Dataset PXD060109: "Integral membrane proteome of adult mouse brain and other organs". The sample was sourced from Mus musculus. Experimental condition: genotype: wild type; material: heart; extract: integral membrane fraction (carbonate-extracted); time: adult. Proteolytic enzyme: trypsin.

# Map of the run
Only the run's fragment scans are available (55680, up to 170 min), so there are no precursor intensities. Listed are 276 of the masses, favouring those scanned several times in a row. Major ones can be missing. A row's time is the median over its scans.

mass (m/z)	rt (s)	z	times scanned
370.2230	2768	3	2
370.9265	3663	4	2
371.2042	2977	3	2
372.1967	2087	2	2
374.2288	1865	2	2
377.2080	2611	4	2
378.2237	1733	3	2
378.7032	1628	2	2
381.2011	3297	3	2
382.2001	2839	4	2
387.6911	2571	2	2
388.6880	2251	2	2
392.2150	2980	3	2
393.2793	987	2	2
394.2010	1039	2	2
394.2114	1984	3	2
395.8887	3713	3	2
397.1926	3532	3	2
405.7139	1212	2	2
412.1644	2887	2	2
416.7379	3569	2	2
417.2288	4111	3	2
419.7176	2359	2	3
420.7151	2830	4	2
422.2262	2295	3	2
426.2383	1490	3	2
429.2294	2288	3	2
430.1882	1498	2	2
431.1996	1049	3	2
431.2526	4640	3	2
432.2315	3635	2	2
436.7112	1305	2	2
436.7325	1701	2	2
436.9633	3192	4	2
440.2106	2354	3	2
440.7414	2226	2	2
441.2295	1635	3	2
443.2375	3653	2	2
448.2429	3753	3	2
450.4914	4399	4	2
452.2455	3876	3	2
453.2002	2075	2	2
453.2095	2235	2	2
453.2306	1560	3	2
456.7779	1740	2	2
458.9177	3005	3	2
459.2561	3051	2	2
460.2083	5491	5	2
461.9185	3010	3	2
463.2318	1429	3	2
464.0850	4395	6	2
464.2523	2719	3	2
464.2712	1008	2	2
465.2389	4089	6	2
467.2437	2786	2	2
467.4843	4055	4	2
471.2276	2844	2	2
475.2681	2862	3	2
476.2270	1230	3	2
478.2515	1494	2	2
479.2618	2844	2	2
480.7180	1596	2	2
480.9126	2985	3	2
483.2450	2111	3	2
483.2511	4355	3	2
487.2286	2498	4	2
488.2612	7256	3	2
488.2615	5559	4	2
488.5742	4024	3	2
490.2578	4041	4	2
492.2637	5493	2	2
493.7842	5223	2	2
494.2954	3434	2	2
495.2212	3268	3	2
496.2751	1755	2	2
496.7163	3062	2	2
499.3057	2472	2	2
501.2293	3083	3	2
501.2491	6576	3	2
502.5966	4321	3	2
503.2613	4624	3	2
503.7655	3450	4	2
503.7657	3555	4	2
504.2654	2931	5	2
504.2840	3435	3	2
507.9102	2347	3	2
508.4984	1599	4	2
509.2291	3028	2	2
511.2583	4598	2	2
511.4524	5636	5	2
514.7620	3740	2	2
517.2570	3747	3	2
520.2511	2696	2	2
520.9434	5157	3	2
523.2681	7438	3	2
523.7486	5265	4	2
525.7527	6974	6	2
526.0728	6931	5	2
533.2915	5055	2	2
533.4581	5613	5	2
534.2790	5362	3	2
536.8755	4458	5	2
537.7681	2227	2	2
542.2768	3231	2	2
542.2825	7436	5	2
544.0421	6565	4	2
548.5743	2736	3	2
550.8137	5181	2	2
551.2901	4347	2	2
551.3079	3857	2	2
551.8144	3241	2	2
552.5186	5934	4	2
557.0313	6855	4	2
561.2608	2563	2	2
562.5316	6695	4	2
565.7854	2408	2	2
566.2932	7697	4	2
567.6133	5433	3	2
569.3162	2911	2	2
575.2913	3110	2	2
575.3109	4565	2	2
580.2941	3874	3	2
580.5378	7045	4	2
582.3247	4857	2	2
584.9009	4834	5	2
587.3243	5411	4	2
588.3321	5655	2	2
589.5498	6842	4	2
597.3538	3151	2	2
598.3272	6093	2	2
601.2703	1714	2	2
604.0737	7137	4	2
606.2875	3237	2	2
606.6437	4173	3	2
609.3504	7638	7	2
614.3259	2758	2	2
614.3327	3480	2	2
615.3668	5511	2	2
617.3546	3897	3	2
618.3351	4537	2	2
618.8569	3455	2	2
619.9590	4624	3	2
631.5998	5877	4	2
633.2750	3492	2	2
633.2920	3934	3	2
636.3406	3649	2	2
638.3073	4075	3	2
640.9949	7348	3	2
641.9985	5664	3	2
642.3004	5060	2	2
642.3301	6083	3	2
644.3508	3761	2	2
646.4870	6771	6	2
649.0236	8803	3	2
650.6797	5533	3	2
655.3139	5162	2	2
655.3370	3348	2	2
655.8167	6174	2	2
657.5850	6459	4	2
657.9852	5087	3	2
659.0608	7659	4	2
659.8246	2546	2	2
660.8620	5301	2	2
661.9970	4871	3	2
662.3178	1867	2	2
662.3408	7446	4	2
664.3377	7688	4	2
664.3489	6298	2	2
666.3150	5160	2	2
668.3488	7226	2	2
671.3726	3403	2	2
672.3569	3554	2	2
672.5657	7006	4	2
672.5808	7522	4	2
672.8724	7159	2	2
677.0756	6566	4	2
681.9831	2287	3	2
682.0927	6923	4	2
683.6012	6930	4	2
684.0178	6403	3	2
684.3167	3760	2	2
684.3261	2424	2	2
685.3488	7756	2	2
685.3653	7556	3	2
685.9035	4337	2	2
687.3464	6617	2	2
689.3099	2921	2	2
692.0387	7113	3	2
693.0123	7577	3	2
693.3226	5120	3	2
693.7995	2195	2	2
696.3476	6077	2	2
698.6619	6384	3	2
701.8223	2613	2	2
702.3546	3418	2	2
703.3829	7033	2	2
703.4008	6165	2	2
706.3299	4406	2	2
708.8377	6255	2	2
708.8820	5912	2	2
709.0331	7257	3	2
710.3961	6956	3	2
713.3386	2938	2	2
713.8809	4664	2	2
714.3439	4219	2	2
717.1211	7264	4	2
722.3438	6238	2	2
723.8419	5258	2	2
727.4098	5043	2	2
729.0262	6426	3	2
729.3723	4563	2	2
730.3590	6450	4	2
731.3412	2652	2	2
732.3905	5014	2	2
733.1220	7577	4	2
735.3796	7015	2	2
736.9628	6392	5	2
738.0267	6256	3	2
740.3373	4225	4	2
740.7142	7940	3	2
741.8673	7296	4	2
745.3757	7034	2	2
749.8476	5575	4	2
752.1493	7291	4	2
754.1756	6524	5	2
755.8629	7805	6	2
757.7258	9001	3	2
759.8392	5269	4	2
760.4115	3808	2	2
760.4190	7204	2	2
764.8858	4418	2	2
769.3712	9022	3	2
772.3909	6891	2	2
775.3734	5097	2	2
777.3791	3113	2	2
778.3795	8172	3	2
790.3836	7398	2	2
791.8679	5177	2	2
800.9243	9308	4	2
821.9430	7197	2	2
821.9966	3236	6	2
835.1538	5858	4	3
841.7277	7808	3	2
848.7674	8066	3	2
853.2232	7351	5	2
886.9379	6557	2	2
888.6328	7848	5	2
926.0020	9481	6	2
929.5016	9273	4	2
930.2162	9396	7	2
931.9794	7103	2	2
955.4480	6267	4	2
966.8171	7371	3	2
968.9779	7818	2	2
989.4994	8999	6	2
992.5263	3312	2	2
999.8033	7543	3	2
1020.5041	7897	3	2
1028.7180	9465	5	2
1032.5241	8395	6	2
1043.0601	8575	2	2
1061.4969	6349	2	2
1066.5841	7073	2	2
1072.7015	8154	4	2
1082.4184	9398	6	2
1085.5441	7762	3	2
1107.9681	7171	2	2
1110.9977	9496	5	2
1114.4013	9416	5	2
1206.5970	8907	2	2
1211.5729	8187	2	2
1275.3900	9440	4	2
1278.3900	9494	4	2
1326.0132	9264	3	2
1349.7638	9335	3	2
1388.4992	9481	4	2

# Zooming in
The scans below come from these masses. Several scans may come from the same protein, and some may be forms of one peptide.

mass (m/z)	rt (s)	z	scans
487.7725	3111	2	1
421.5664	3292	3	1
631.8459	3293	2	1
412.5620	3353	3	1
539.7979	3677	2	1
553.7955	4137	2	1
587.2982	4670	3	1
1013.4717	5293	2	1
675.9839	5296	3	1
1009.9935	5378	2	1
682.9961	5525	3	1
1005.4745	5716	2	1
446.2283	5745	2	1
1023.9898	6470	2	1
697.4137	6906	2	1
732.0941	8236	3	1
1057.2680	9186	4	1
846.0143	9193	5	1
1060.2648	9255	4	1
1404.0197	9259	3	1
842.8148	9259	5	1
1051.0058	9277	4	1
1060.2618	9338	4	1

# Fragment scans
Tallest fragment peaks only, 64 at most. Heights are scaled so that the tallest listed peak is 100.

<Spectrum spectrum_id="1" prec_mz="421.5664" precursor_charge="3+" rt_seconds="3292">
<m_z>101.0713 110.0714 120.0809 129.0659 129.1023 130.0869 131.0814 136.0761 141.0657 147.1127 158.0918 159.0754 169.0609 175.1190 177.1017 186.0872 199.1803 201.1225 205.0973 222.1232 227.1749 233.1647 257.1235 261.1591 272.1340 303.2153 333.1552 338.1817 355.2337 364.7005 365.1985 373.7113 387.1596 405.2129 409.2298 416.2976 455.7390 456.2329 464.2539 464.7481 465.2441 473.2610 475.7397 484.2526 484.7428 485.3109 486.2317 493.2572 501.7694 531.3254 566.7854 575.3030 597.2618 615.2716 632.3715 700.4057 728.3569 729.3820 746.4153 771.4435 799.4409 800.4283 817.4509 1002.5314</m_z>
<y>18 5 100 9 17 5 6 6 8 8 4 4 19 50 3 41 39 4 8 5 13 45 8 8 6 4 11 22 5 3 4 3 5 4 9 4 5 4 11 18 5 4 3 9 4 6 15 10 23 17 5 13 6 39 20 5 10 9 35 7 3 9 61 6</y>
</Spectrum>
Likeliest peptide: IFGQANTS(+27.99)LKR
Assignment confidence: 0.90
Source protein: Long-chain-fatty-acid--CoA ligase 1 (Acsl1, P41216)
Ion assignments: 120.0809 is imm F, 817.4509 is y(7), 175.1190 is y(1), 233.1647 is a(2), 186.0872 is int. GQ, 746.4153 is y(6), 501.7694 is y(9)^2, 632.3715 is y(5), 464.7481 is y(8)-NH3^2, 101.0713 is imm Q, 531.3254 is y(4), 575.3030 is y(10)^2, 333.1552 is int. FGQ, 464.2539 is y(8)-H2O^2, 493.2572 is y(9)-NH3^2, 409.2298 is y(7)^2, 729.3820 is y(6)-NH3, 800.4283 is y(7)-NH3, 261.1591 is b(2), 257.1235 is int. GQA, 205.0973 is int. FG, 1002.5314 is y(9), 566.7854 is y(10)-NH3^2, 303.2153 is y(2), 158.0918 is y(1)-NH3, 473.2610 is y(8)^2, 365.1985 is y(6)-NH3^2, 416.2976 is y(3), 177.1017 is int. FG-CO, 373.7113 is y(6)^2, 799.4409 is y(7)-H2O

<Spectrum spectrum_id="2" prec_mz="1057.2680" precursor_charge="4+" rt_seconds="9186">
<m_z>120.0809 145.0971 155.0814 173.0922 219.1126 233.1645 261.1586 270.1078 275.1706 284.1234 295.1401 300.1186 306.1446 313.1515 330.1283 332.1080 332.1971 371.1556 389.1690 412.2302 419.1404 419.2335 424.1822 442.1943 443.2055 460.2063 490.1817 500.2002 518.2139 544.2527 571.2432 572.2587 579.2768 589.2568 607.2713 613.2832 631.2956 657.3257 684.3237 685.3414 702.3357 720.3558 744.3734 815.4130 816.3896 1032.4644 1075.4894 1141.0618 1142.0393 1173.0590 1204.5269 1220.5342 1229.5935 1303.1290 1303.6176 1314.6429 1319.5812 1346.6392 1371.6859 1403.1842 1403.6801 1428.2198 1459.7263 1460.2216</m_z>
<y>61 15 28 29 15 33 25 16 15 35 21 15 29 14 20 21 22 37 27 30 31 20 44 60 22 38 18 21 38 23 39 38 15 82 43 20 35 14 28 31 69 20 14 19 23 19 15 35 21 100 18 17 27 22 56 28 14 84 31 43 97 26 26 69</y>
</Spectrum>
Likeliest peptide: ATESAFIASTDDVLISFLPLAHM(+15.99)FETVVEC(+57.02)VMLC(+57.02)HGAK
Assignment confidence: 0.99
Source protein: Long-chain-fatty-acid--CoA ligase 1 (Acsl1, P41216)
Ion assignments: 1173.0590 is y(20)^2, 1403.6801 is b(14)-H2O, 1346.6392 is y(23)^2, 589.2568 is b(6)-H2O, 1460.2216 is y(25)^2+i, 702.3357 is b(7)-H2O, 120.0809 is imm F, 442.1943 is b(5)-H2O, 1403.1842 is y(24)^2, 607.2713 is b(6), 460.2063 is b(5), 572.2587 is y(5), 371.1556 is b(4)-H2O, 284.1234 is b(3)-H2O, 233.1645 is int. FI-CO, 685.3414 is y(6), 419.1404 is int. STDD, 412.2302 is y(4), 173.0922 is b(2), 306.1446 is int. SAF, 155.0814 is b(2)-H2O, 1314.6429 is y(23)-CH4SO^2, 1229.5935 is y(21)^2, 389.1690 is b(4), 1459.7263 is y(25)^2, 261.1586 is int. FI, 816.3896 is y(7), 1303.1290 is y(22)^2, 332.1971 is int. AFI, 332.1080 is int. TDD, 330.1283 is int. DDV, 720.3558 is b(7), 1032.4644 is y(17)^2, 1204.5269 is y(10), 219.1126 is int. AF, 1075.4894 is y(9), 275.1706 is y(3), 145.0971 is a(2), 579.2768 is a(6)

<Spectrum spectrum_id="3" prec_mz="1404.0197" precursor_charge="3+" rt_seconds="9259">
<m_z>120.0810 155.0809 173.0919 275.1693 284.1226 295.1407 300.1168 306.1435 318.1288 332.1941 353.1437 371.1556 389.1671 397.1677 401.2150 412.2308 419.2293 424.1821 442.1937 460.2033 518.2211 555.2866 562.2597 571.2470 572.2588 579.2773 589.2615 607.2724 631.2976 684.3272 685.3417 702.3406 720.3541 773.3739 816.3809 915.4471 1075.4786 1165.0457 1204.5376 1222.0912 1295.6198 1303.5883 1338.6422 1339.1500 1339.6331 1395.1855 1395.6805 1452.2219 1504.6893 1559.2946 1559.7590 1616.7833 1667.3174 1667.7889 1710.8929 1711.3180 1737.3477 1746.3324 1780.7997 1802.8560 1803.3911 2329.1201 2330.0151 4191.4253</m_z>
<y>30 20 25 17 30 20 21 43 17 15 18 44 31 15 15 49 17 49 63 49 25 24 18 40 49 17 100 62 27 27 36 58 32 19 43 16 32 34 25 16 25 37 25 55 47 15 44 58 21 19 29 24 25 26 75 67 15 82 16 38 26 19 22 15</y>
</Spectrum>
Against scan 2, the neutral mass is about 16.01 Da lighter. Recurring here: scan 2's b(7), y(3), y(4), y(5), y(6), y(7), y(9) and y(10). Shifted by that mass, divided by the ion's charge: scan 2's y(20)^2 to 1165.0457, y(23)^2 to 1338.6422, y(24)^2 to 1395.1855.
Likeliest peptide: ATESAFIASTDDVLISFLPLAHMFETVVEC(+57.02)VMLC(+57.02)HGAK
Assignment confidence: 0.90
Source protein: Long-chain-fatty-acid--CoA ligase 1 (Acsl1, P41216)
Ion assignments: 589.2615 is b(6)-H2O, 442.1937 is b(5)-H2O, 607.2724 is b(6), 702.3406 is b(7)-H2O, 1339.1500 is y(23)^2+i, 412.2308 is y(4), 460.2033 is b(5), 572.2588 is y(5), 1395.6805 is b(26)-H2O^2, 371.1556 is b(4)-H2O, 816.3809 is y(7), 306.1435 is int. SAF, 1303.5883 is y(11), 685.3417 is y(6), 1165.0457 is y(20)^2, 720.3541 is b(7), 1075.4786 is y(9), 389.1671 is b(4), 284.1226 is b(3)-H2O, 120.0810 is imm F, 1338.6422 is y(23)^2, 173.0919 is b(2), 1204.5376 is y(10), 300.1168 is int. TES-H2O, 155.0809 is b(2)-H2O, 773.3739 is b(8)-H2O, 1559.2946 is b(29)-H2O^2, 2329.1201 is y(20), 318.1288 is int. TES, 419.2293 is int. SAFI, 579.2773 is a(6), 275.1693 is y(3), 915.4471 is y(8), 1395.1855 is y(24)^2, 332.1941 is int. AFI, 1737.3477 is y(31)-NH3^2

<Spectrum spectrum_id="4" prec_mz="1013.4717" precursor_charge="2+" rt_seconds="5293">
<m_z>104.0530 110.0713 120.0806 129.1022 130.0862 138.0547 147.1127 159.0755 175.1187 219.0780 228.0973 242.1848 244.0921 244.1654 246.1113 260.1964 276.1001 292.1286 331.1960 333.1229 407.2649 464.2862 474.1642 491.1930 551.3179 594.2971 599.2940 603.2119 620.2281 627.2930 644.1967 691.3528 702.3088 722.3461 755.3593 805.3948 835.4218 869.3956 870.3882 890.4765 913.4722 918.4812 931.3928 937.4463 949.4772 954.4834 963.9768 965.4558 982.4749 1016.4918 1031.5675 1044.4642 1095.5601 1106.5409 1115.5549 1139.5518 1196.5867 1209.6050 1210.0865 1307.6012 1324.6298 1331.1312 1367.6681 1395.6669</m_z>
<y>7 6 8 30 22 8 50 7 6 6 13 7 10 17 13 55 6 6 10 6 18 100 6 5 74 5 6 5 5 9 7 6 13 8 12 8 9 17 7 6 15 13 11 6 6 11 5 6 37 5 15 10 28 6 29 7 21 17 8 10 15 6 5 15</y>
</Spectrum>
Likeliest peptide: GAM(+15.99)ITHQNIINDC(+47.98)SGFIK
Assignment confidence: 0.90
Source protein: Long-chain-fatty-acid--CoA ligase 1 (Acsl1, P41216)
Ion assignments: 464.2862 is y(4), 551.3179 is y(5), 260.1964 is y(2), 147.1127 is y(1), 982.4749 is b(9), 129.1022 is y(1)-H2O, 1095.5601 is b(10), 130.0862 is y(1)-NH3, 407.2649 is y(3), 869.3956 is b(8), 1209.6050 is b(11), 1031.5675 is b(10)-CH4SO, 1324.6298 is b(12), 918.4812 is b(9)-CH4SO, 702.3088 is y(6), 954.4834 is a(9), 1307.6012 is b(12)-NH3, 1044.4642 is y(9), 627.2930 is b(6), 805.3948 is b(8)-CH4SO, 120.0806 is imm F, 242.1848 is y(2)-H2O, 104.0530 is imm M, 965.4558 is b(9)-NH3, 276.1001 is b(3), 292.1286 is int. SGF, 110.0713 is imm H, 691.3528 is b(7)-CH4SO, 599.2940 is a(6), 219.0780 is int. AM(+15.99)

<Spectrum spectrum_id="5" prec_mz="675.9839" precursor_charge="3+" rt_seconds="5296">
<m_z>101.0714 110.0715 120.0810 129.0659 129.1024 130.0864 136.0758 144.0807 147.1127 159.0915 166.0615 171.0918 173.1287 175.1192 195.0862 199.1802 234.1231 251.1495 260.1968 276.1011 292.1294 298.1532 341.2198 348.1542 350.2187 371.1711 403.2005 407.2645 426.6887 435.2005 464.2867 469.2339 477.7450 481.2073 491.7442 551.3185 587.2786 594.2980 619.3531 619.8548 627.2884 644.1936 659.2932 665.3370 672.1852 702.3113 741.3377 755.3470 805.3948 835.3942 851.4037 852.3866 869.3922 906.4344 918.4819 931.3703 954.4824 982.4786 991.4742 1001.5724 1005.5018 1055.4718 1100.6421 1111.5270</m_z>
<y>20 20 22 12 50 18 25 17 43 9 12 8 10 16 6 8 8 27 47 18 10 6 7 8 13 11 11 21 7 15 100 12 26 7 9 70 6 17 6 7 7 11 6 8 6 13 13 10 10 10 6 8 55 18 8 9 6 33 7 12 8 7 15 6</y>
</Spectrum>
Same neutral mass as scan 4, in a different charge state and at about the same time. The peaks in common include scan 4's b(8), b(9), y(1), y(2), y(3), y(4), y(5) and y(6).
Likeliest peptide: GAM(+15.99)ITHQNIINDC(+47.98)SGFIK
Assignment confidence: 0.90
Source protein: Long-chain-fatty-acid--CoA ligase 1 (Acsl1, P41216)
Ion assignments: 464.2867 is y(4), 551.3185 is y(5), 869.3922 is b(8), 129.1024 is y(1)-H2O, 260.1968 is y(2), 147.1127 is y(1), 982.4786 is b(9), 120.0810 is imm F, 407.2645 is y(3), 101.0714 is a(2), 110.0715 is imm H, 130.0864 is y(1)-NH3, 276.1011 is b(3), 435.2005 is b(8)^2, 702.3113 is y(6), 129.0659 is b(2), 371.1711 is b(4)-H2O, 292.1294 is int. SGF, 755.3470 is b(7), 805.3948 is b(8)-CH4SO, 491.7442 is b(9)^2, 918.4819 is b(9)-CH4SO, 426.6887 is b(8)-NH3^2, 627.2884 is b(6), 341.2198 is int. NII, 954.4824 is a(9)

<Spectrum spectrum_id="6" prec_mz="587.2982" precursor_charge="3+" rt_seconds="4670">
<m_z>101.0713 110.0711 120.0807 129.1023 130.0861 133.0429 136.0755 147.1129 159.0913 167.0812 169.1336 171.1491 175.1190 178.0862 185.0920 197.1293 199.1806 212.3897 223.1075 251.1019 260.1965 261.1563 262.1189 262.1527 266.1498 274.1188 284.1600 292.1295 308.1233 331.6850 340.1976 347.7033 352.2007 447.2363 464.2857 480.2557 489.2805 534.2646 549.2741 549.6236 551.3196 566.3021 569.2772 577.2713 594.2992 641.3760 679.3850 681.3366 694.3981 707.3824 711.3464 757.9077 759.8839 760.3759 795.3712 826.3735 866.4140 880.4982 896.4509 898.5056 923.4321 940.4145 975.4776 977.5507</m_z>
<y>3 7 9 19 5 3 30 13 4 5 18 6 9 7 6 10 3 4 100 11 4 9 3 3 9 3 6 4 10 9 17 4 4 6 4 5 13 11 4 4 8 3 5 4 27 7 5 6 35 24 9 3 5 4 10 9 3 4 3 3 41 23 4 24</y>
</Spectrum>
Relative to scan 4, the neutral mass is about 266.06 Da lighter. Shared peaks include scan 4's y(1), y(2), y(4) and y(5).
Likeliest peptide: ITHQNIINDC(+57.02)SGFIK
Assignment confidence: 0.99
Source protein: Long-chain-fatty-acid--CoA ligase 1 (Acsl1, P41216)
Ion assignments: 594.2992 is b(5), 707.3824 is b(6), 940.4145 is y(8), 129.1023 is y(1)-H2O, 147.1129 is y(1), 197.1293 is b(2)-H2O, 826.3735 is y(7), 120.0807 is imm F, 711.3464 is y(6), 551.3196 is y(5), 110.0711 is imm H, 130.0861 is y(1)-NH3, 480.2557 is b(4), 679.3850 is a(6), 464.2857 is y(4), 260.1965 is y(2), 577.2713 is b(5)-NH3, 292.1295 is int. SGF, 352.2007 is b(3), 101.0713 is imm Q, 566.3021 is a(5), 133.0429 is imm C(cam), 274.1188 is int. SGF-H2O

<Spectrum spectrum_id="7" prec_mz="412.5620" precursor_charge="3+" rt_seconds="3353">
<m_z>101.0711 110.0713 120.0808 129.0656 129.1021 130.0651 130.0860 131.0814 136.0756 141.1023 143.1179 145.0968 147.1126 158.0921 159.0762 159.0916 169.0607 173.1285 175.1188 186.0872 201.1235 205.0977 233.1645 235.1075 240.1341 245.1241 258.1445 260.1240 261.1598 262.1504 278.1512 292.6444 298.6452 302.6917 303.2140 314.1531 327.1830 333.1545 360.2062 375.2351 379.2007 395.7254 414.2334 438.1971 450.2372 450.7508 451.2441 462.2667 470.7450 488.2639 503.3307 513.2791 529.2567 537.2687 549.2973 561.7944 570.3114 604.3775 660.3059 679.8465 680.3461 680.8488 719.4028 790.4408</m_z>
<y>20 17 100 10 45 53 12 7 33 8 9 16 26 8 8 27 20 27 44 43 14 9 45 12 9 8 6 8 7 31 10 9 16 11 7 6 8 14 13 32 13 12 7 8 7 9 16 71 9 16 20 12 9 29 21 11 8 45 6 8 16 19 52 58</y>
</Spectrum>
Relative to scan 1, this peptide measures about 27.01 Da lighter. The peaks in common include that scan's b(2), y(1) and y(2). Moved by the same mass, divided by the ion's charge: that scan's y(6) to 719.4028, y(6)^2 to 360.2062, y(7) to 790.4408, y(7)^2 to 395.7254, y(9)^2 to 488.2639.
Likeliest peptide: IFGQAN(+0.98)TSLKR
Assignment confidence: 0.99
Source protein: Long-chain-fatty-acid--CoA ligase 1 (Acsl1, P41216)
Ion assignments: 120.0808 is imm F, 790.4408 is y(7), 719.4028 is y(6), 233.1645 is a(2), 604.3775 is y(5), 175.1188 is y(1), 503.3307 is y(4), 101.0711 is imm Q, 451.2441 is y(8)-NH3^2, 488.2639 is y(9)^2, 333.1545 is int. FGQ, 360.2062 is y(6)^2, 395.7254 is y(7)^2, 302.6917 is y(5)^2, 561.7944 is y(10)^2, 450.7508 is y(8)-H2O^2, 158.0921 is y(1)-NH3, 261.1598 is b(2), 303.2140 is y(2)

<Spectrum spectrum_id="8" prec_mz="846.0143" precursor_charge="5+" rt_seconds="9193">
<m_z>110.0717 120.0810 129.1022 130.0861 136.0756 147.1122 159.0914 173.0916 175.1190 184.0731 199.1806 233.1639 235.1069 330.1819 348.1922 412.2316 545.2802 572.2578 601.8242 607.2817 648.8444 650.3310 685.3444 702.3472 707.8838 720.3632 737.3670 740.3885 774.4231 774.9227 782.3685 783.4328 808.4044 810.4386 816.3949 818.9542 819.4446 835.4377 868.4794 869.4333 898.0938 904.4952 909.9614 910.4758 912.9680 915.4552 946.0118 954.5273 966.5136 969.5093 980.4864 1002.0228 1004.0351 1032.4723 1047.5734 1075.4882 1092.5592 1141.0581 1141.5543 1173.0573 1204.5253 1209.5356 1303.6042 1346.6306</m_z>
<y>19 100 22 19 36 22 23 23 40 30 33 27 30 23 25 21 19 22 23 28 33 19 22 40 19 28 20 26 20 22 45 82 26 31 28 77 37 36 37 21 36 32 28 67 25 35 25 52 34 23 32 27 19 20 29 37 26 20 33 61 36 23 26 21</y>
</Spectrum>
The same neutral mass as scan 2, at another charge and at about the same time. The peaks in common include that scan's y(5), y(6), y(7), y(9), y(10), y(17)^2, y(20)^2 and y(23)^2.
Likeliest peptide: ATESAFIASTDDVLISFLPLAHM(+15.99)FETVVEC(+57.02)VMLC(+57.02)HGAK
Assignment confidence: 0.90
Source protein: Long-chain-fatty-acid--CoA ligase 1 (Acsl1, P41216)
Ion assignments: 120.0810 is imm F, 1173.0573 is y(20)^2, 782.3685 is y(20)^3, 702.3472 is b(7)-H2O, 1075.4882 is y(9), 898.0938 is y(23)^3, 1204.5253 is y(10), 915.4552 is y(8), 1141.5543 is y(20)-CH4SO^2+i, 607.2817 is b(6), 720.3632 is b(7), 816.3949 is y(7), 1303.6042 is y(11), 348.1922 is int. ISF, 330.1819 is int. ISF-H2O, 173.0916 is b(2), 1209.5356 is b(12), 147.1122 is y(1), 685.3444 is y(6), 129.1022 is y(1)-H2O, 572.2578 is y(5), 1346.6306 is y(23)^2, 412.2316 is y(4), 1032.4723 is y(17)^2, 1141.0581 is y(20)-CH4SO^2, 110.0717 is imm H, 130.0861 is y(1)-NH3

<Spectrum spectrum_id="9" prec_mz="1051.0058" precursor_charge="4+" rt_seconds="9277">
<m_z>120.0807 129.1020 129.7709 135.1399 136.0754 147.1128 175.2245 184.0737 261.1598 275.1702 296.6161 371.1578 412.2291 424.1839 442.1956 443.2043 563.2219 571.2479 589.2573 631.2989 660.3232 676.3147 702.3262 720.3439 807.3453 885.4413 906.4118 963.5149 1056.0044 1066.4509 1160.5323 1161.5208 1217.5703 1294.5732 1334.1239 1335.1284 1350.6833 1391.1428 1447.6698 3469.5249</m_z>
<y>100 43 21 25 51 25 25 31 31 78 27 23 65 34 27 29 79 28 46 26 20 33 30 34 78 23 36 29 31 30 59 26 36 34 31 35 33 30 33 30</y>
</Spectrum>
Likeliest peptide: ATESAFIASTDDVLISFLPLAHMFETVVEC(+57.02)VMLC(+47.98)HGAK
Assignment confidence: 0.40
Source protein: Long-chain-fatty-acid--CoA ligase 1 (Acsl1, P41216), if the peptide is right
Ion assignments: 120.0807 is imm F, 563.2219 is y(5), 807.3453 is y(7), 275.1702 is y(3), 412.2291 is y(4), 1160.5323 is y(20)^2, 589.2573 is b(6)-H2O, 129.1020 is y(1)-H2O, 906.4118 is y(8), 1294.5732 is y(11), 720.3439 is b(7), 676.3147 is y(6), 1334.1239 is y(23)^2, 261.1598 is int. FI, 1066.4509 is y(9), 442.1956 is b(5)-H2O, 147.1128 is y(1), 371.1578 is b(4)-H2O

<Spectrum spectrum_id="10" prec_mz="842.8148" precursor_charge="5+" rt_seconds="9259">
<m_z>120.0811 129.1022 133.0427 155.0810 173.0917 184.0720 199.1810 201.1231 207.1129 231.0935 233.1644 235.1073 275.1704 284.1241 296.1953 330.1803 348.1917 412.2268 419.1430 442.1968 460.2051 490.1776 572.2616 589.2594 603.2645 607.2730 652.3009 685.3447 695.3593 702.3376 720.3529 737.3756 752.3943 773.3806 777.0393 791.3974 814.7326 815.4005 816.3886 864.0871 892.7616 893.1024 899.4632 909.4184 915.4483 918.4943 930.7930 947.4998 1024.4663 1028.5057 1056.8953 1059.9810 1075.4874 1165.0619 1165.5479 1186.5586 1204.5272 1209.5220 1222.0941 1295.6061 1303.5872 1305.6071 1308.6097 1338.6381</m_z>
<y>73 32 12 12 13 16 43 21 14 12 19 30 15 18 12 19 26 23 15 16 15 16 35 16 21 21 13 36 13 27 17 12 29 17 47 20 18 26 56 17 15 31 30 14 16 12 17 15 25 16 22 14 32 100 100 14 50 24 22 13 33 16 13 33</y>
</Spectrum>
The same neutral mass as scan 3, in a different charge state and at about the same time. Recurring here: that scan's y(6), y(7), y(8), y(9), y(10), y(11), y(20)^2 and y(23)^2.
Likeliest peptide: ATESAFIASTDDVLISFLPLAHMFETVVEC(+57.02)VMLC(+57.02)HGAK
Assignment confidence: 0.99
Source protein: Long-chain-fatty-acid--CoA ligase 1 (Acsl1, P41216)
Ion assignments: 1165.0619 is y(20)^2, 120.0811 is imm F, 816.3886 is y(7), 1204.5272 is y(10), 777.0393 is y(20)^3, 685.3447 is y(6), 572.2616 is y(5), 1338.6381 is y(23)^2, 1303.5872 is y(11), 129.1022 is y(1)-H2O, 1075.4874 is y(9), 893.1024 is y(23)^3+i, 235.1073 is int. SF, 702.3376 is b(7)-H2O, 348.1917 is int. ISF, 1024.4663 is y(17)^2, 1209.5220 is b(12), 412.2268 is y(4), 201.1231 is y(2)-NH3, 607.2730 is b(6), 791.3974 is b(8), 330.1803 is int. ISF-H2O, 284.1241 is b(3)-H2O, 814.7326 is y(21)^3, 720.3529 is b(7), 773.3806 is b(8)-H2O, 442.1968 is b(5)-H2O, 915.4483 is y(8), 589.2594 is b(6)-H2O, 460.2051 is b(5), 275.1704 is y(3), 892.7616 is y(23)^3, 419.1430 is int. STDD, 207.1129 is int. SF-CO, 1059.9810 is y(18)^2, 173.0917 is b(2), 1308.6097 is b(13), 652.3009 is y(11)^2, 133.0427 is imm C(cam), 155.0810 is b(2)-H2O

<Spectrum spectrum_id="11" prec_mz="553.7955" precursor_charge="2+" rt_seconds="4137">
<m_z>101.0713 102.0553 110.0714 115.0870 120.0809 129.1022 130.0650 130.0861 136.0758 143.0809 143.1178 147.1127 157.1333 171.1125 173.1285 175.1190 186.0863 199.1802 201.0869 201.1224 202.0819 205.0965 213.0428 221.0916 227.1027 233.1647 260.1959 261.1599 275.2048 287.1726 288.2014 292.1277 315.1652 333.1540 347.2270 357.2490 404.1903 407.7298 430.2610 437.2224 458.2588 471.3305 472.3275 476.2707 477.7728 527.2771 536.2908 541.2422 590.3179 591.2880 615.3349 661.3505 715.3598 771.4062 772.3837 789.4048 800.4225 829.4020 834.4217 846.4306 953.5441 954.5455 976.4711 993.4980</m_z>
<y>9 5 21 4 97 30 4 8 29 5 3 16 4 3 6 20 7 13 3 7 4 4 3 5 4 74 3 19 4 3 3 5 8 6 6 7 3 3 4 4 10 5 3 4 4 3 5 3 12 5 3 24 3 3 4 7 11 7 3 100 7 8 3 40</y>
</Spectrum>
Against scan 1, this peptide measures about 156.10 Da lighter. Shared peaks include that scan's b(2). Moved by the same mass: that scan's y(2) to 147.1127 (y(1) here), y(3) to 260.1959 (y(2) here), y(5) to 476.2707 (y(4) here), y(6) to 590.3179 (y(5) here), y(7) to 661.3505 (y(6) here).
Likeliest peptide: IFGQANT(+27.99)SLK
Assignment confidence: 0.85
Next best: IFGQANTS(+27.99)LK, 0.05
Source protein: Long-chain-fatty-acid--CoA ligase 1 (Acsl1, P41216)
Ion assignments (first sequence): 846.4306 is y(8), 120.0809 is imm F, 233.1647 is a(2), 993.4980 is y(9), 129.1022 is y(1)-H2O, 661.3505 is y(6), 261.1599 is b(2), 147.1127 is y(1), 590.3179 is y(5), 458.2588 is y(4)-H2O, 101.0713 is imm Q, 130.0861 is y(1)-NH3, 829.4020 is y(8)-NH3, 789.4048 is y(7), 201.1224 is int. SL, 186.0863 is int. GQ, 173.1285 is int. SL-CO, 333.1540 is int. FGQ, 347.2270 is y(3), 476.2707 is y(4), 205.0965 is int. FG, 772.3837 is y(7)-NH3, 260.1959 is y(2), 404.1903 is int. FGQA, 771.4062 is y(7)-H2O, 976.4711 is y(9)-NH3

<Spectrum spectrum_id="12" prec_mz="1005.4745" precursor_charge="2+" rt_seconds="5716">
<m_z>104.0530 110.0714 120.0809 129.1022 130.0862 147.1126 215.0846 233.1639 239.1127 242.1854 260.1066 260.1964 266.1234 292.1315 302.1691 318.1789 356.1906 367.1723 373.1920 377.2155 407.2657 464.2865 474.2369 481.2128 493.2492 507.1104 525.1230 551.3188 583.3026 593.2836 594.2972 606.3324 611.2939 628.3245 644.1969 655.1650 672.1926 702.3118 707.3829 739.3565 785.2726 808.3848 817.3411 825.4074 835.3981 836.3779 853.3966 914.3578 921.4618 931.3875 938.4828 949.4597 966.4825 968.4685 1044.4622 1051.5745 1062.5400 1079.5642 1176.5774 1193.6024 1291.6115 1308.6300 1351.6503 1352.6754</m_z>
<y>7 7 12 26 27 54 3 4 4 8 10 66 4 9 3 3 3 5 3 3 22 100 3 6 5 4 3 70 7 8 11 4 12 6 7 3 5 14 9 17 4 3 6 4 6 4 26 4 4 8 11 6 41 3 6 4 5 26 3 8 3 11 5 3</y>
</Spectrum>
Compared with scan 4, this peptide measures about 15.99 Da lighter. Recurring here: scan 4's y(1), y(2), y(3), y(4), y(5), y(6) and y(9). Shifted by that mass: scan 4's b(3) to 260.1066, b(6) to 611.2939, b(8) to 853.3966, b(9) to 966.4825, b(10) to 1079.5642.
Likeliest peptide: GAMITHQNIINDC(+47.98)SGFIK
Assignment confidence: 0.90
Source protein: Long-chain-fatty-acid--CoA ligase 1 (Acsl1, P41216)
Ion assignments: 464.2865 is y(4), 551.3188 is y(5), 260.1964 is y(2), 147.1126 is y(1), 966.4825 is b(9), 130.0862 is y(1)-NH3, 129.1022 is y(1)-H2O, 1079.5642 is b(10), 853.3966 is b(8), 407.2657 is y(3), 739.3565 is b(7), 702.3118 is y(6), 611.2939 is b(6), 120.0809 is imm F, 938.4828 is a(9), 1308.6300 is b(12), 260.1066 is b(3), 292.1315 is int. SGF, 1193.6024 is b(11), 931.3875 is y(8), 242.1854 is y(2)-H2O, 593.2836 is b(6)-H2O, 110.0714 is imm H, 104.0530 is imm M, 583.3026 is a(6), 481.2128 is int. THQN, 1044.4622 is y(9), 817.3411 is y(7), 949.4597 is b(9)-NH3, 835.3981 is b(8)-H2O, 1062.5400 is b(10)-NH3, 493.2492 is int. HQNI, 367.1723 is int. THQ, 836.3779 is b(8)-NH3, 1051.5745 is a(10), 266.1234 is int. HQ, 239.1127 is int. TH, 914.3578 is y(8)-NH3, 825.4074 is a(8), 474.2369 is b(5), 373.1920 is b(4), 1291.6115 is b(12)-NH3, 356.1906 is int. QNI, 1176.5774 is b(11)-NH3, 318.1789 is int. GFI

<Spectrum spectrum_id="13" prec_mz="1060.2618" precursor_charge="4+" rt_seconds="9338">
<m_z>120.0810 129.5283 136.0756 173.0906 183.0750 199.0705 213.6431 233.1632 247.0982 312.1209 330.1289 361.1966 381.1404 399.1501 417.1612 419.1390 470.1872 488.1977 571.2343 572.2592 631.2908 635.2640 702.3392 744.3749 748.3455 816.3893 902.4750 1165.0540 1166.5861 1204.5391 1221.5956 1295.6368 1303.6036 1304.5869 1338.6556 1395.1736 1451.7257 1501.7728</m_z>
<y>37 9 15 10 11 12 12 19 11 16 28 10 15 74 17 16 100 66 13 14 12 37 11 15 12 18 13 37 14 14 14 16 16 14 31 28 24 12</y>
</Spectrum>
Likeliest peptide: (+27.99)-ATESAFIASTDDVLISFLPLAHMFETVVEC(+57.02)VMLC(+57.02)HGAK
Assignment confidence: 0.40
Source protein: Long-chain-fatty-acid--CoA ligase 1 (Acsl1, P41216), if the peptide is right
Ion assignments: 470.1872 is b(5)-H2O, 399.1501 is b(4)-H2O, 488.1977 is b(5), 1165.0540 is y(20)^2, 635.2640 is b(6), 120.0810 is imm F, 1338.6556 is y(23)^2, 330.1289 is b(3), 1395.1736 is y(24)^2, 1451.7257 is y(25)^2, 816.3893 is y(7), 417.1612 is b(4), 1303.6036 is y(11), 312.1209 is b(3)-H2O, 419.1390 is int. STDD, 1221.5956 is y(21)^2, 572.2592 is y(5), 1204.5391 is y(10), 748.3455 is b(7), 183.0750 is b(2)-H2O, 173.0906 is a(2)

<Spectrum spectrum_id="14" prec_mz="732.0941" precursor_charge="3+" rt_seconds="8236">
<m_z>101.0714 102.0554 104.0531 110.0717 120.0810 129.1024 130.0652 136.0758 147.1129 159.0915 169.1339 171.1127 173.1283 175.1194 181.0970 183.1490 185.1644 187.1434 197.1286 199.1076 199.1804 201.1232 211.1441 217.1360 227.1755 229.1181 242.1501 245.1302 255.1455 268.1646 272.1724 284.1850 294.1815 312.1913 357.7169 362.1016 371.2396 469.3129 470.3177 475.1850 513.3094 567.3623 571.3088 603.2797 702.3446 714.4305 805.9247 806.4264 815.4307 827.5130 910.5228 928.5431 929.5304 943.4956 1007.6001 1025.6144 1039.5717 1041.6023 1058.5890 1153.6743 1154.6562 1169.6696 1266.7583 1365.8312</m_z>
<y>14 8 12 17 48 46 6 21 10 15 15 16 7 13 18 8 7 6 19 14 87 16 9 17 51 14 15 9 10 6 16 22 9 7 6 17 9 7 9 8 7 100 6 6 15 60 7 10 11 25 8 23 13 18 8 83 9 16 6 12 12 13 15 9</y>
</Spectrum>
Likeliest peptide: LLMDDLKVLQPTIFPVVPR
Assignment confidence: 0.99
Source protein: Long-chain-fatty-acid--CoA ligase 1 (Acsl1, P41216)
Ion assignments: 567.3623 is y(5), 199.1804 is a(2), 1025.6144 is y(9), 714.4305 is y(6), 227.1755 is b(2), 120.0810 is imm F, 827.5130 is y(7), 284.1850 is y(5)^2, 197.1286 is int. PV, 181.0970 is int. PT-H2O, 362.1016 is int. MDD, 217.1360 is int. LM-CO, 201.1232 is int. DL-CO, 272.1724 is y(2), 1041.6023 is b(9), 171.1127 is int. PT-CO, 169.1339 is int. PV-CO, 242.1501 is int. LQ, 1266.7583 is y(11), 101.0714 is imm Q, 229.1181 is int. DL, 199.1076 is int. PT, 175.1194 is y(1), 1169.6696 is b(10), 1153.6743 is y(10), 104.0531 is imm M, 255.1455 is y(2)-NH3, 1365.8312 is y(12), 371.2396 is y(3), 294.1815 is int. PTI-H2O, 245.1302 is int. LM, 475.1850 is int. LMDD, 1007.6001 is y(9)-H2O, 312.1913 is int. PTI, 513.3094 is y(9)^2, 469.3129 is int. KVLQ, 357.7169 is y(6)^2

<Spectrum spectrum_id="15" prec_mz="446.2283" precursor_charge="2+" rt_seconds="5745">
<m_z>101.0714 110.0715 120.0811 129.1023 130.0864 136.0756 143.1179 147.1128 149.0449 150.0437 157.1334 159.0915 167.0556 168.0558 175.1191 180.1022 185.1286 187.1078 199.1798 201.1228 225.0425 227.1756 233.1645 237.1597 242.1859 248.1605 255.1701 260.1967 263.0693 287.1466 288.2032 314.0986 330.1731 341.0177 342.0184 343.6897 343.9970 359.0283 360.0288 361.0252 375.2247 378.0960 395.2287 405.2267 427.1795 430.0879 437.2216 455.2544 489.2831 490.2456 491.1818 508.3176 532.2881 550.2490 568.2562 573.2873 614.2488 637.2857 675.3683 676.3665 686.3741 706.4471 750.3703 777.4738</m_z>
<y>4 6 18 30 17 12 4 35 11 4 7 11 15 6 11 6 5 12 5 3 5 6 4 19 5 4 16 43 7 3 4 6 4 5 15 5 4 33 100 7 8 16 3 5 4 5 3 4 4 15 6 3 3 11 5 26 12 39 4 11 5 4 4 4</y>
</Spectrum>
Likeliest peptide: (+27.99)-LLM(+15.99)DDLK
Assignment confidence: 0.85
Source protein: Long-chain-fatty-acid--CoA ligase 1 (Acsl1, P41216)
Ion assignments: 260.1967 is y(2), 637.2857 is y(5), 147.1128 is y(1), 129.1023 is y(1)-H2O, 573.2873 is y(5)-CH4SO, 237.1597 is b(2)-H2O, 130.0864 is y(1)-NH3, 378.0960 is int. M(+15.99)DD, 255.1701 is b(2), 490.2456 is y(4), 614.2488 is b(5)-H2O, 375.2247 is y(3), 491.1818 is int. LM(+15.99)DD, 227.1756 is a(2), 686.3741 is y(6)-CH4SO, 242.1859 is y(2)-H2O, 750.3703 is y(6), 437.2216 is p-H2O^2

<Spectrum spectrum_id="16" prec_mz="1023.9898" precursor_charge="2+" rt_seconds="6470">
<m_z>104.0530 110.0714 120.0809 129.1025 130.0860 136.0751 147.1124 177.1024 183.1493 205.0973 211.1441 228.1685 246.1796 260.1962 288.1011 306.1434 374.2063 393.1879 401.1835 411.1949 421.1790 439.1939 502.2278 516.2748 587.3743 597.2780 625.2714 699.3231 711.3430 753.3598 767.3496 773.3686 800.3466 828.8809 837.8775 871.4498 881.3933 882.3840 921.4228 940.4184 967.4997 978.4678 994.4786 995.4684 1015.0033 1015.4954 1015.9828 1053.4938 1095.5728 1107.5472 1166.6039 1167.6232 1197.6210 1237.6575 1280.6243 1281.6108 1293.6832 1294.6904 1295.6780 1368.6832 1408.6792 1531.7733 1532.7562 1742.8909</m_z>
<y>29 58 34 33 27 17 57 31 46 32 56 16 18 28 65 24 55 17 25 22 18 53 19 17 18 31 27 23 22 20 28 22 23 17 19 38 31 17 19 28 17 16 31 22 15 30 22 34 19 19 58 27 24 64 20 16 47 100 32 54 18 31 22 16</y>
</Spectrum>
Against scan 6, the neutral mass is about 287.09 Da heavier. Shared peaks include scan 6's y(1), y(2), y(6) and y(8). Shifted by that mass: that scan's b(4) to 767.3496 (b(7) here), b(5) to 881.3933 (b(8) here), b(6) to 994.4786 (b(9) here).
Likeliest peptide: (+27.99)-GAMITHQNIINDC(+57.02)SGFIK
Assignment confidence: 0.80
Source protein: Long-chain-fatty-acid--CoA ligase 1 (Acsl1, P41216), if the peptide is right
Ion assignments: 288.1011 is b(3), 110.0714 is imm H, 1166.6039 is y(10), 147.1124 is y(1), 871.4498 is y(15)-H2O^2, 120.0809 is imm F, 1053.4938 is y(9), 129.1025 is y(1)-H2O, 994.4786 is b(9), 881.3933 is b(8), 1015.4954 is p-NH3^2, 104.0530 is imm M, 260.1962 is y(2), 767.3496 is b(7), 940.4184 is y(8), 130.0860 is y(1)-NH3, 401.1835 is b(4), 711.3430 is y(6), 773.3686 is y(13)^2, 1280.6243 is y(11), 502.2278 is b(5), 1107.5472 is b(10), 1408.6792 is y(12), 1015.0033 is p-H2O^2

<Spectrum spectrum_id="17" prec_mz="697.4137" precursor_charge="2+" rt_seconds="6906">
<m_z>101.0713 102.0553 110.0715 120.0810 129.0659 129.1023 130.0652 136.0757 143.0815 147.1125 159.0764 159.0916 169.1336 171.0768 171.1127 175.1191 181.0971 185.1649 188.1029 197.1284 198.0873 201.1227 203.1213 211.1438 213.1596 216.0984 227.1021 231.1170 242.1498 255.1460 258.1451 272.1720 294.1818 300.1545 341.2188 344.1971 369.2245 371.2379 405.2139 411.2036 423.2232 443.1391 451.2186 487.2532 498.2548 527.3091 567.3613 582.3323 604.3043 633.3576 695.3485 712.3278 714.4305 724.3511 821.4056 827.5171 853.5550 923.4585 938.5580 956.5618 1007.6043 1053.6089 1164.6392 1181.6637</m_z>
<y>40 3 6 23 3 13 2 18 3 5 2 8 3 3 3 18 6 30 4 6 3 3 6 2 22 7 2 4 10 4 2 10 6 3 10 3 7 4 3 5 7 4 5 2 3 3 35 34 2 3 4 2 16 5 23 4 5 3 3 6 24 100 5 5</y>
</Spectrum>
Relative to scan 14, this peptide measures about 800.45 Da lighter. The peaks in common include that scan's y(1), y(2), y(3), y(5), y(6) and y(7).
Likeliest peptide: VLQPT(+27.99)IFPVVPR
Assignment confidence: 0.90
Source protein: Long-chain-fatty-acid--CoA ligase 1 (Acsl1, P41216)
Ion assignments: 1053.6089 is y(9), 101.0713 is imm Q, 567.3613 is y(5), 582.3323 is y(10)-H2O^2, 185.1649 is a(2), 120.0810 is imm F, 213.1596 is b(2), 175.1191 is y(1), 714.4305 is y(6), 242.1498 is int. LQ, 341.2188 is b(3), 272.1720 is y(2), 956.5618 is y(8), 197.1284 is int. PV, 1164.6392 is y(10)-NH3, 1181.6637 is y(10), 827.5171 is y(7), 255.1460 is y(2)-NH3, 371.2379 is y(3), 169.1336 is int. PV-CO, 527.3091 is y(9)^2, 344.1971 is int. FPV, 227.1021 is int. PT(+27.99), 487.2532 is int. PT(+27.99)IF

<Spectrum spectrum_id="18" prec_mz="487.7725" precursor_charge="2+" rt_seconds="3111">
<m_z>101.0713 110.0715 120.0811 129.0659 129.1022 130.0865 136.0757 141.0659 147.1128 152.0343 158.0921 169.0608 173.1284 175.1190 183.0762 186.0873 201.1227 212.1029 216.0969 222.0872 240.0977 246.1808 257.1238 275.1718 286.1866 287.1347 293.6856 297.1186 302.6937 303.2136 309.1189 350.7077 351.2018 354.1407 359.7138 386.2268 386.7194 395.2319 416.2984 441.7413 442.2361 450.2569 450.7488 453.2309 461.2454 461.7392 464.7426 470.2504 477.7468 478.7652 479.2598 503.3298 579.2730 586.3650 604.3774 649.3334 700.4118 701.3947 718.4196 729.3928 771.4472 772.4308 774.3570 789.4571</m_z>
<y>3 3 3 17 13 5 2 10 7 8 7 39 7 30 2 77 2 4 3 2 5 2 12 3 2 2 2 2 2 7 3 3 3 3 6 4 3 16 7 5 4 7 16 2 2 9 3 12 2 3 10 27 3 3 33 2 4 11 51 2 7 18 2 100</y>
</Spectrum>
Against scan 7, the neutral mass is about 261.13 Da lighter. The peaks in common include scan 7's y(1), y(2), y(4), y(5) and y(5)^2.
Likeliest peptide: GQANTSLKR
Assignment confidence: 0.99
Source protein: Long-chain-fatty-acid--CoA ligase 1 (Acsl1, P41216)
Ion assignments: 789.4571 is y(7), 186.0873 is b(2), 718.4196 is y(6), 169.0608 is b(2)-NH3, 604.3774 is y(5), 175.1190 is y(1), 503.3298 is y(4), 772.4308 is y(7)-NH3, 395.2319 is y(7)^2, 450.7488 is y(8)-NH3^2, 257.1238 is b(3), 701.3947 is y(6)-NH3, 479.2598 is p-NH3^2, 158.0921 is a(2), 771.4472 is y(7)-H2O, 173.1284 is int. SL-CO, 416.2984 is y(3), 450.2569 is y(8)-H2O^2, 303.2136 is y(2), 359.7138 is y(6)^2, 240.0977 is b(3)-NH3, 700.4118 is y(6)-H2O, 386.2268 is y(7)-H2O^2, 386.7194 is y(7)-NH3^2, 351.2018 is y(6)-NH3^2, 350.7077 is y(6)-H2O^2, 478.7652 is p-H2O^2, 354.1407 is b(4)-NH3, 216.0969 is int. NT, 586.3650 is y(5)-H2O, 101.0713 is imm Q, 293.6856 is y(5)-H2O^2, 286.1866 is y(2)-NH3, 201.1227 is int. SL, 287.1347 is int. ANT, 302.6937 is y(5)^2

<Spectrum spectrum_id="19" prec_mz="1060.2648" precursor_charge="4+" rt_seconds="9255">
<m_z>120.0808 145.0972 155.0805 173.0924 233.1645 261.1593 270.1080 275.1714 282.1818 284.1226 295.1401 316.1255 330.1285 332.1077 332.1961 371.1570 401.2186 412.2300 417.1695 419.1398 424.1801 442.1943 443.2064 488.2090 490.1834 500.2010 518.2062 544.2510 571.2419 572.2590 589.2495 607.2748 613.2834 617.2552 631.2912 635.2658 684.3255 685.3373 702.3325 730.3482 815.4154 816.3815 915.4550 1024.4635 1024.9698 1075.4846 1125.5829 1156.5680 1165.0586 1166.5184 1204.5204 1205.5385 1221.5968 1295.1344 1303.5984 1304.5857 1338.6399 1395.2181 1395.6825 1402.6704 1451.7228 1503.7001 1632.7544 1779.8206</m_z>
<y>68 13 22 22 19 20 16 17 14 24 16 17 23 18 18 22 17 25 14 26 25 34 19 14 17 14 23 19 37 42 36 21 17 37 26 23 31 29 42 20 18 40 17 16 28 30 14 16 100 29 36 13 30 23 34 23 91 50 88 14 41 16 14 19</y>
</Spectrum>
Likeliest peptide: ATESAFIAS(+27.99)TDDVLISFLPLAHMFETVVEC(+57.02)VMLC(+57.02)HGAK
Assignment confidence: 0.25
Next best: ATESAFIAST(+27.99)DDVLISFLPLAHMFETVVEC(+57.02)VMLC(+57.02)HGAK, 0.15; ATES(+27.99)AFIASTDDVLISFLPLAHMFETVVEC(+57.02)VMLC(+57.02)HGAK, 0.10
Source protein: Long-chain-fatty-acid--CoA ligase 1 (Acsl1, P41216), if the peptide is right
Ion assignments (first sequence): 1165.0586 is y(20)^2, 1338.6399 is y(23)^2, 120.0808 is imm F, 702.3325 is b(7)-H2O, 572.2590 is y(5), 1451.7228 is y(25)^2, 816.3815 is y(7), 1204.5204 is y(10), 1303.5984 is y(11), 442.1943 is b(5)-H2O, 1075.4846 is y(9), 1221.5968 is y(21)^2, 685.3373 is y(6), 1024.9698 is y(17)^2+i, 412.2300 is y(4), 284.1226 is b(3)-H2O, 1295.1344 is y(22)^2, 330.1285 is int. DDV, 173.0924 is b(2), 155.0805 is b(2)-H2O, 371.1570 is b(4)-H2O, 607.2748 is b(6), 261.1593 is int. FI, 1779.8206 is y(15), 233.1645 is int. FI-CO, 332.1961 is int. AFI, 332.1077 is int. S(+27.99)TD, 915.4550 is y(8), 275.1714 is y(3), 1503.7001 is y(13), 1024.4635 is y(17)^2, 282.1818 is int. PLA, 1402.6704 is y(12), 1632.7544 is y(14), 145.0972 is a(2)

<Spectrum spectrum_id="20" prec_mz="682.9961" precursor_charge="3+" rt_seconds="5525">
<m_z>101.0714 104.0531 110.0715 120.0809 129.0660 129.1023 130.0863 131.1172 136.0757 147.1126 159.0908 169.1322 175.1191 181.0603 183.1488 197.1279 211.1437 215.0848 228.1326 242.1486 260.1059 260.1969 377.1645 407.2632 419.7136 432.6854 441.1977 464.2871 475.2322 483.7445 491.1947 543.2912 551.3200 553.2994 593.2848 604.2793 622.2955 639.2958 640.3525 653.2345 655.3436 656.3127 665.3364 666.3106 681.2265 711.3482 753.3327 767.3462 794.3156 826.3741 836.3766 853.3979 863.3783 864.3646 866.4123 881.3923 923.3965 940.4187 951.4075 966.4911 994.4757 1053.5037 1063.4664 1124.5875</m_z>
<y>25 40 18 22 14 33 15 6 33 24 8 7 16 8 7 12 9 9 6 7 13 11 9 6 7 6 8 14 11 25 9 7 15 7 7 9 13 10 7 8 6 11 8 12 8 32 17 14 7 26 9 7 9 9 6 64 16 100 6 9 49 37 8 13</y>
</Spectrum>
Compared with scan 12, this peptide measures about 37.03 Da heavier. Recurring here: that scan's b(3), y(1), y(2), y(3), y(4) and y(5).
Likeliest peptide: GAMIT(+27.99)HQNIINDC(+57.02)SGFIK
Assignment confidence: 0.85
Source protein: Long-chain-fatty-acid--CoA ligase 1 (Acsl1, P41216)
Ion assignments: 940.4187 is y(8), 881.3923 is b(8), 994.4757 is b(9), 104.0531 is imm M, 1053.5037 is y(9), 129.1023 is y(1)-H2O, 711.3482 is y(6), 826.3741 is y(7), 101.0714 is a(2), 147.1126 is y(1), 120.0809 is imm F, 110.0715 is imm H, 923.3965 is y(8)-NH3, 130.0863 is y(1)-NH3, 551.3200 is y(5), 464.2871 is y(4), 129.0660 is b(2), 767.3462 is b(7), 260.1059 is b(3), 260.1969 is y(2), 639.2958 is b(6), 864.3646 is b(8)-NH3, 863.3783 is b(8)-H2O, 441.1977 is b(8)^2, 853.3979 is a(8), 432.6854 is b(8)-NH3^2, 228.1326 is int. NI, 407.2632 is y(3)

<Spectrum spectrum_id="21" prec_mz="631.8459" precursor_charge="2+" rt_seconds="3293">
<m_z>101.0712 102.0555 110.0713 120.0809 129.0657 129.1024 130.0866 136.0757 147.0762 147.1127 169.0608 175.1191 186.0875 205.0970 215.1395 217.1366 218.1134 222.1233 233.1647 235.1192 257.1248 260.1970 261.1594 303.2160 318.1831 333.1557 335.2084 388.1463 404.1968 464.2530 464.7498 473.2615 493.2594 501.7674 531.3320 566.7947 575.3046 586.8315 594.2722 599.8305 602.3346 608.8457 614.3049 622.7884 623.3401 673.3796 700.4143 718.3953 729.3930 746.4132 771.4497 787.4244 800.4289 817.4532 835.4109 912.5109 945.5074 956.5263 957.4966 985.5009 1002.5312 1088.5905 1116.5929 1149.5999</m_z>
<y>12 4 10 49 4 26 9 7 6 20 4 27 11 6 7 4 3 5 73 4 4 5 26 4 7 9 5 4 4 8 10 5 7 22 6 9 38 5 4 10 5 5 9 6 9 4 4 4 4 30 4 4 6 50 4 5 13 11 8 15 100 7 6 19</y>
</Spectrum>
The same neutral mass as scan 1, at another charge and at about the same time. Shared peaks include scan 1's y(2), y(4), y(6), y(7), y(8)^2, y(9), y(9)^2 and y(10)^2.
Likeliest peptide: IFGQANTS(+27.99)LKR
Assignment confidence: 0.80
Next best: IFGQANT(+27.99)SLKR, 0.05
Source protein: Long-chain-fatty-acid--CoA ligase 1 (Acsl1, P41216)
Ion assignments (first sequence): 1002.5312 is y(9), 233.1647 is a(2), 817.4532 is y(7), 120.0809 is imm F, 575.3046 is y(10)^2, 746.4132 is y(6), 175.1191 is y(1), 261.1594 is b(2), 501.7674 is y(9)^2, 1149.5999 is y(10), 985.5009 is y(9)-NH3, 945.5074 is y(8), 101.0712 is imm Q, 186.0875 is int. GQ, 464.7498 is y(8)-NH3^2, 623.3401 is p-NH3^2, 566.7947 is y(10)-NH3^2, 333.1557 is int. FGQ, 614.3049 is b(6)-NH3, 464.2530 is y(8)-H2O^2, 318.1831 is b(3), 493.2594 is y(9)-NH3^2, 1088.5905 is b(10), 800.4289 is y(7)-NH3, 205.0970 is int. FG, 531.3320 is y(4), 473.2615 is y(8)^2, 303.2160 is y(2), 729.3930 is y(6)-NH3, 257.1248 is int. GQA

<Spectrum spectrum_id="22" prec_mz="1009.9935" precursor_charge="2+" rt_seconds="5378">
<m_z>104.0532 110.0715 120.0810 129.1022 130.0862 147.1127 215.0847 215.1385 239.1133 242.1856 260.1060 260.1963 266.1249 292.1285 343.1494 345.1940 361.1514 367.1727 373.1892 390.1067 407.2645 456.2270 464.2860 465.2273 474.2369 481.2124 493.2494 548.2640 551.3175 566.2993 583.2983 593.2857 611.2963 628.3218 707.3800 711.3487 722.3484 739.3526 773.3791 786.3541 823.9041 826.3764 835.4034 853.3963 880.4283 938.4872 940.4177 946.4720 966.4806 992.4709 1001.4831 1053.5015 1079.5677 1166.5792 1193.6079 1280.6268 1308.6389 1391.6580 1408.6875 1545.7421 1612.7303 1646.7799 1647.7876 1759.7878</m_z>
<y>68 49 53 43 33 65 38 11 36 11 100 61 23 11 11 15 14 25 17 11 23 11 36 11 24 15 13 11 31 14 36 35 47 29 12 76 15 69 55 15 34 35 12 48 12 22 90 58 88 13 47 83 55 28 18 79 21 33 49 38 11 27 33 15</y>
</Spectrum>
Against scan 12, this peptide measures about 9.04 Da heavier. The peaks in common include that scan's b(10), b(11), b(12), y(1), y(2), y(3), y(4) and y(5). Moved by the same mass: scan 12's y(6) to 711.3487, y(7) to 826.3764, y(8) to 940.4177, y(9) to 1053.5015.
Likeliest peptide: GAMITHQNIINDC(+57.02)SGFIK
Assignment confidence: 0.99
Source protein: Long-chain-fatty-acid--CoA ligase 1 (Acsl1, P41216)
Ion assignments: 260.1060 is b(3), 940.4177 is y(8), 966.4806 is b(9), 1053.5015 is y(9), 1280.6268 is y(11), 711.3487 is y(6), 739.3526 is b(7), 104.0532 is imm M, 147.1127 is y(1), 260.1963 is y(2), 773.3791 is y(13)^2, 1079.5677 is b(10), 120.0810 is imm F, 110.0715 is imm H, 1408.6875 is y(12), 853.3963 is b(8), 611.2963 is b(6), 1001.4831 is p-NH3^2, 129.1022 is y(1)-H2O, 1545.7421 is y(13), 464.2860 is y(4), 583.2983 is a(6), 239.1133 is int. TH, 826.3764 is y(7), 593.2857 is b(6)-H2O, 823.9041 is y(14)^2, 1391.6580 is y(12)-NH3, 130.0862 is y(1)-NH3, 1647.7876 is y(14)+i, 551.3175 is y(5), 1166.5792 is y(10), 1646.7799 is y(14), 367.1727 is int. THQ, 474.2369 is b(5), 266.1249 is int. HQ, 407.2645 is y(3), 938.4872 is a(9), 1308.6389 is b(12), 1193.6079 is b(11), 373.1892 is b(4), 1759.7878 is b(16), 481.2124 is int. THQN, 345.1940 is a(4), 493.2494 is int. HQNI, 292.1285 is int. SGF, 456.2270 is b(5)-H2O, 390.1067 is int. NDC(+57.02), 242.1856 is y(2)-H2O, 215.1385 is int. IT, 1612.7303 is b(15)

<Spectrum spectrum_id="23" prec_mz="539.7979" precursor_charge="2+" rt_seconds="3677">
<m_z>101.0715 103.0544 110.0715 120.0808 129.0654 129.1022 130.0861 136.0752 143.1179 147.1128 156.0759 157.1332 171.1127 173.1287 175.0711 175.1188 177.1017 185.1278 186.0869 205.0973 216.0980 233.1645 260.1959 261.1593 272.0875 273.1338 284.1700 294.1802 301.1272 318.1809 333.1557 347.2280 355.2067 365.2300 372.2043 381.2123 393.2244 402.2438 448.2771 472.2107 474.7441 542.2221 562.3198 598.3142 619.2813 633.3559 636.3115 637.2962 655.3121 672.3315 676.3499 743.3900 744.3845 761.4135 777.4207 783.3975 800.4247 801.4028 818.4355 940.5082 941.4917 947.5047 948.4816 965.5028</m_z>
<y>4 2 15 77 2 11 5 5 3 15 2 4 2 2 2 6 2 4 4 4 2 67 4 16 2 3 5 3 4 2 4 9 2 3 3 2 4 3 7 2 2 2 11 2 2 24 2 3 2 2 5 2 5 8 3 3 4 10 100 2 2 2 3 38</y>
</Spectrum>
Against scan 11, the neutral mass is about 28.00 Da lighter. Recurring here: that scan's b(2), y(1), y(2) and y(3). Shifted by that mass: that scan's y(4) to 448.2771, y(5) to 562.3198, y(6) to 633.3559, y(7) to 761.4135, y(8) to 818.4355.
Likeliest peptide: IFGQANTSLK
Assignment confidence: 0.99
Source protein: Long-chain-fatty-acid--CoA ligase 1 (Acsl1, P41216)
Ion assignments: 818.4355 is y(8), 120.0808 is imm F, 233.1645 is a(2), 965.5028 is y(9), 633.3559 is y(6), 261.1593 is b(2), 147.1128 is y(1), 129.1022 is y(1)-H2O, 562.3198 is y(5), 347.2280 is y(3), 761.4135 is y(7), 448.2771 is y(4), 130.0861 is y(1)-NH3, 744.3845 is y(7)-NH3, 101.0715 is imm Q, 333.1557 is int. FGQ, 205.0973 is int. FG, 186.0869 is int. GQ, 800.4247 is y(8)-H2O, 260.1959 is y(2), 948.4816 is y(9)-NH3, 372.2043 is y(7)-H2O^2, 381.2123 is y(7)^2, 474.7441 is y(9)-NH3^2, 216.0980 is int. NT, 318.1809 is b(3), 177.1017 is int. FG-CO

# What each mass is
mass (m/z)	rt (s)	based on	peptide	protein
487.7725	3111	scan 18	GQANTSLKR	Acsl1
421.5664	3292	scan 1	IFGQANTS(+27.99)LKR	Acsl1
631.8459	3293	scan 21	IFGQANTS(+27.99)LKR (site uncertain)	Acsl1
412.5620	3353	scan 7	IFGQAN(+0.98)TSLKR	Acsl1
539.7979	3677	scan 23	IFGQANTSLK	Acsl1
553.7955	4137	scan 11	IFGQANT(+27.99)SLK (site uncertain)	Acsl1
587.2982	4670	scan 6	ITHQNIINDC(+57.02)SGFIK	Acsl1
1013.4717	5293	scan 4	GAM(+15.99)ITHQNIINDC(+47.98)SGFIK	Acsl1
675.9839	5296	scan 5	GAM(+15.99)ITHQNIINDC(+47.98)SGFIK	Acsl1
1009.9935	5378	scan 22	GAMITHQNIINDC(+57.02)SGFIK	Acsl1
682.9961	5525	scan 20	GAMIT(+27.99)HQNIINDC(+57.02)SGFIK	Acsl1
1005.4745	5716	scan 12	GAMITHQNIINDC(+47.98)SGFIK	Acsl1
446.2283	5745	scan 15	(+27.99)-LLM(+15.99)DDLK	Acsl1
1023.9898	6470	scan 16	(+27.99)-GAMITHQNIINDC(+57.02)SGFIK (uncertain)	Acsl1, if the peptide is right
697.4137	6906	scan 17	VLQPT(+27.99)IFPVVPR	Acsl1
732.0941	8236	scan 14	LLMDDLKVLQPTIFPVVPR	Acsl1
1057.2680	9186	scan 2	ATESAFIASTDDVLISFLPLAHM(+15.99)FETVVEC(+57.02)VMLC(+57.02)HGAK	Acsl1
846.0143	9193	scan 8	ATESAFIASTDDVLISFLPLAHM(+15.99)FETVVEC(+57.02)VMLC(+57.02)HGAK	Acsl1
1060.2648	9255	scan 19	ATESAFIAS(+27.99)TDDVLISFLPLAHMFETVVEC(+57.02)VMLC(+57.02)HGAK (only a guess)	Acsl1, if the peptide is right
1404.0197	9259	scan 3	ATESAFIASTDDVLISFLPLAHMFETVVEC(+57.02)VMLC(+57.02)HGAK	Acsl1
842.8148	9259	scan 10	ATESAFIASTDDVLISFLPLAHMFETVVEC(+57.02)VMLC(+57.02)HGAK	Acsl1
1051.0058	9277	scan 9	ATESAFIASTDDVLISFLPLAHMFETVVEC(+57.02)VMLC(+47.98)HGAK (only a guess)	Acsl1, if the peptide is right
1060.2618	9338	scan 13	(+27.99)-ATESAFIASTDDVLISFLPLAHMFETVVEC(+57.02)VMLC(+57.02)HGAK (only a guess)	Acsl1, if the peptide is right

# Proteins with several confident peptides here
- Scans 1, 2, 3, 4, 5, 6, 7, 8, 10, 11, 12, 14, 15, 17, 18, 20, 21, 22 and 23: 9 peptides of Long-chain-fatty-acid--CoA ligase 1 (Acsl1, P41216). These scans cover residues 286-341, 351-369 and 378-388 of its 699 residues. Scans 9, 13, 16 and 19 may belong here too.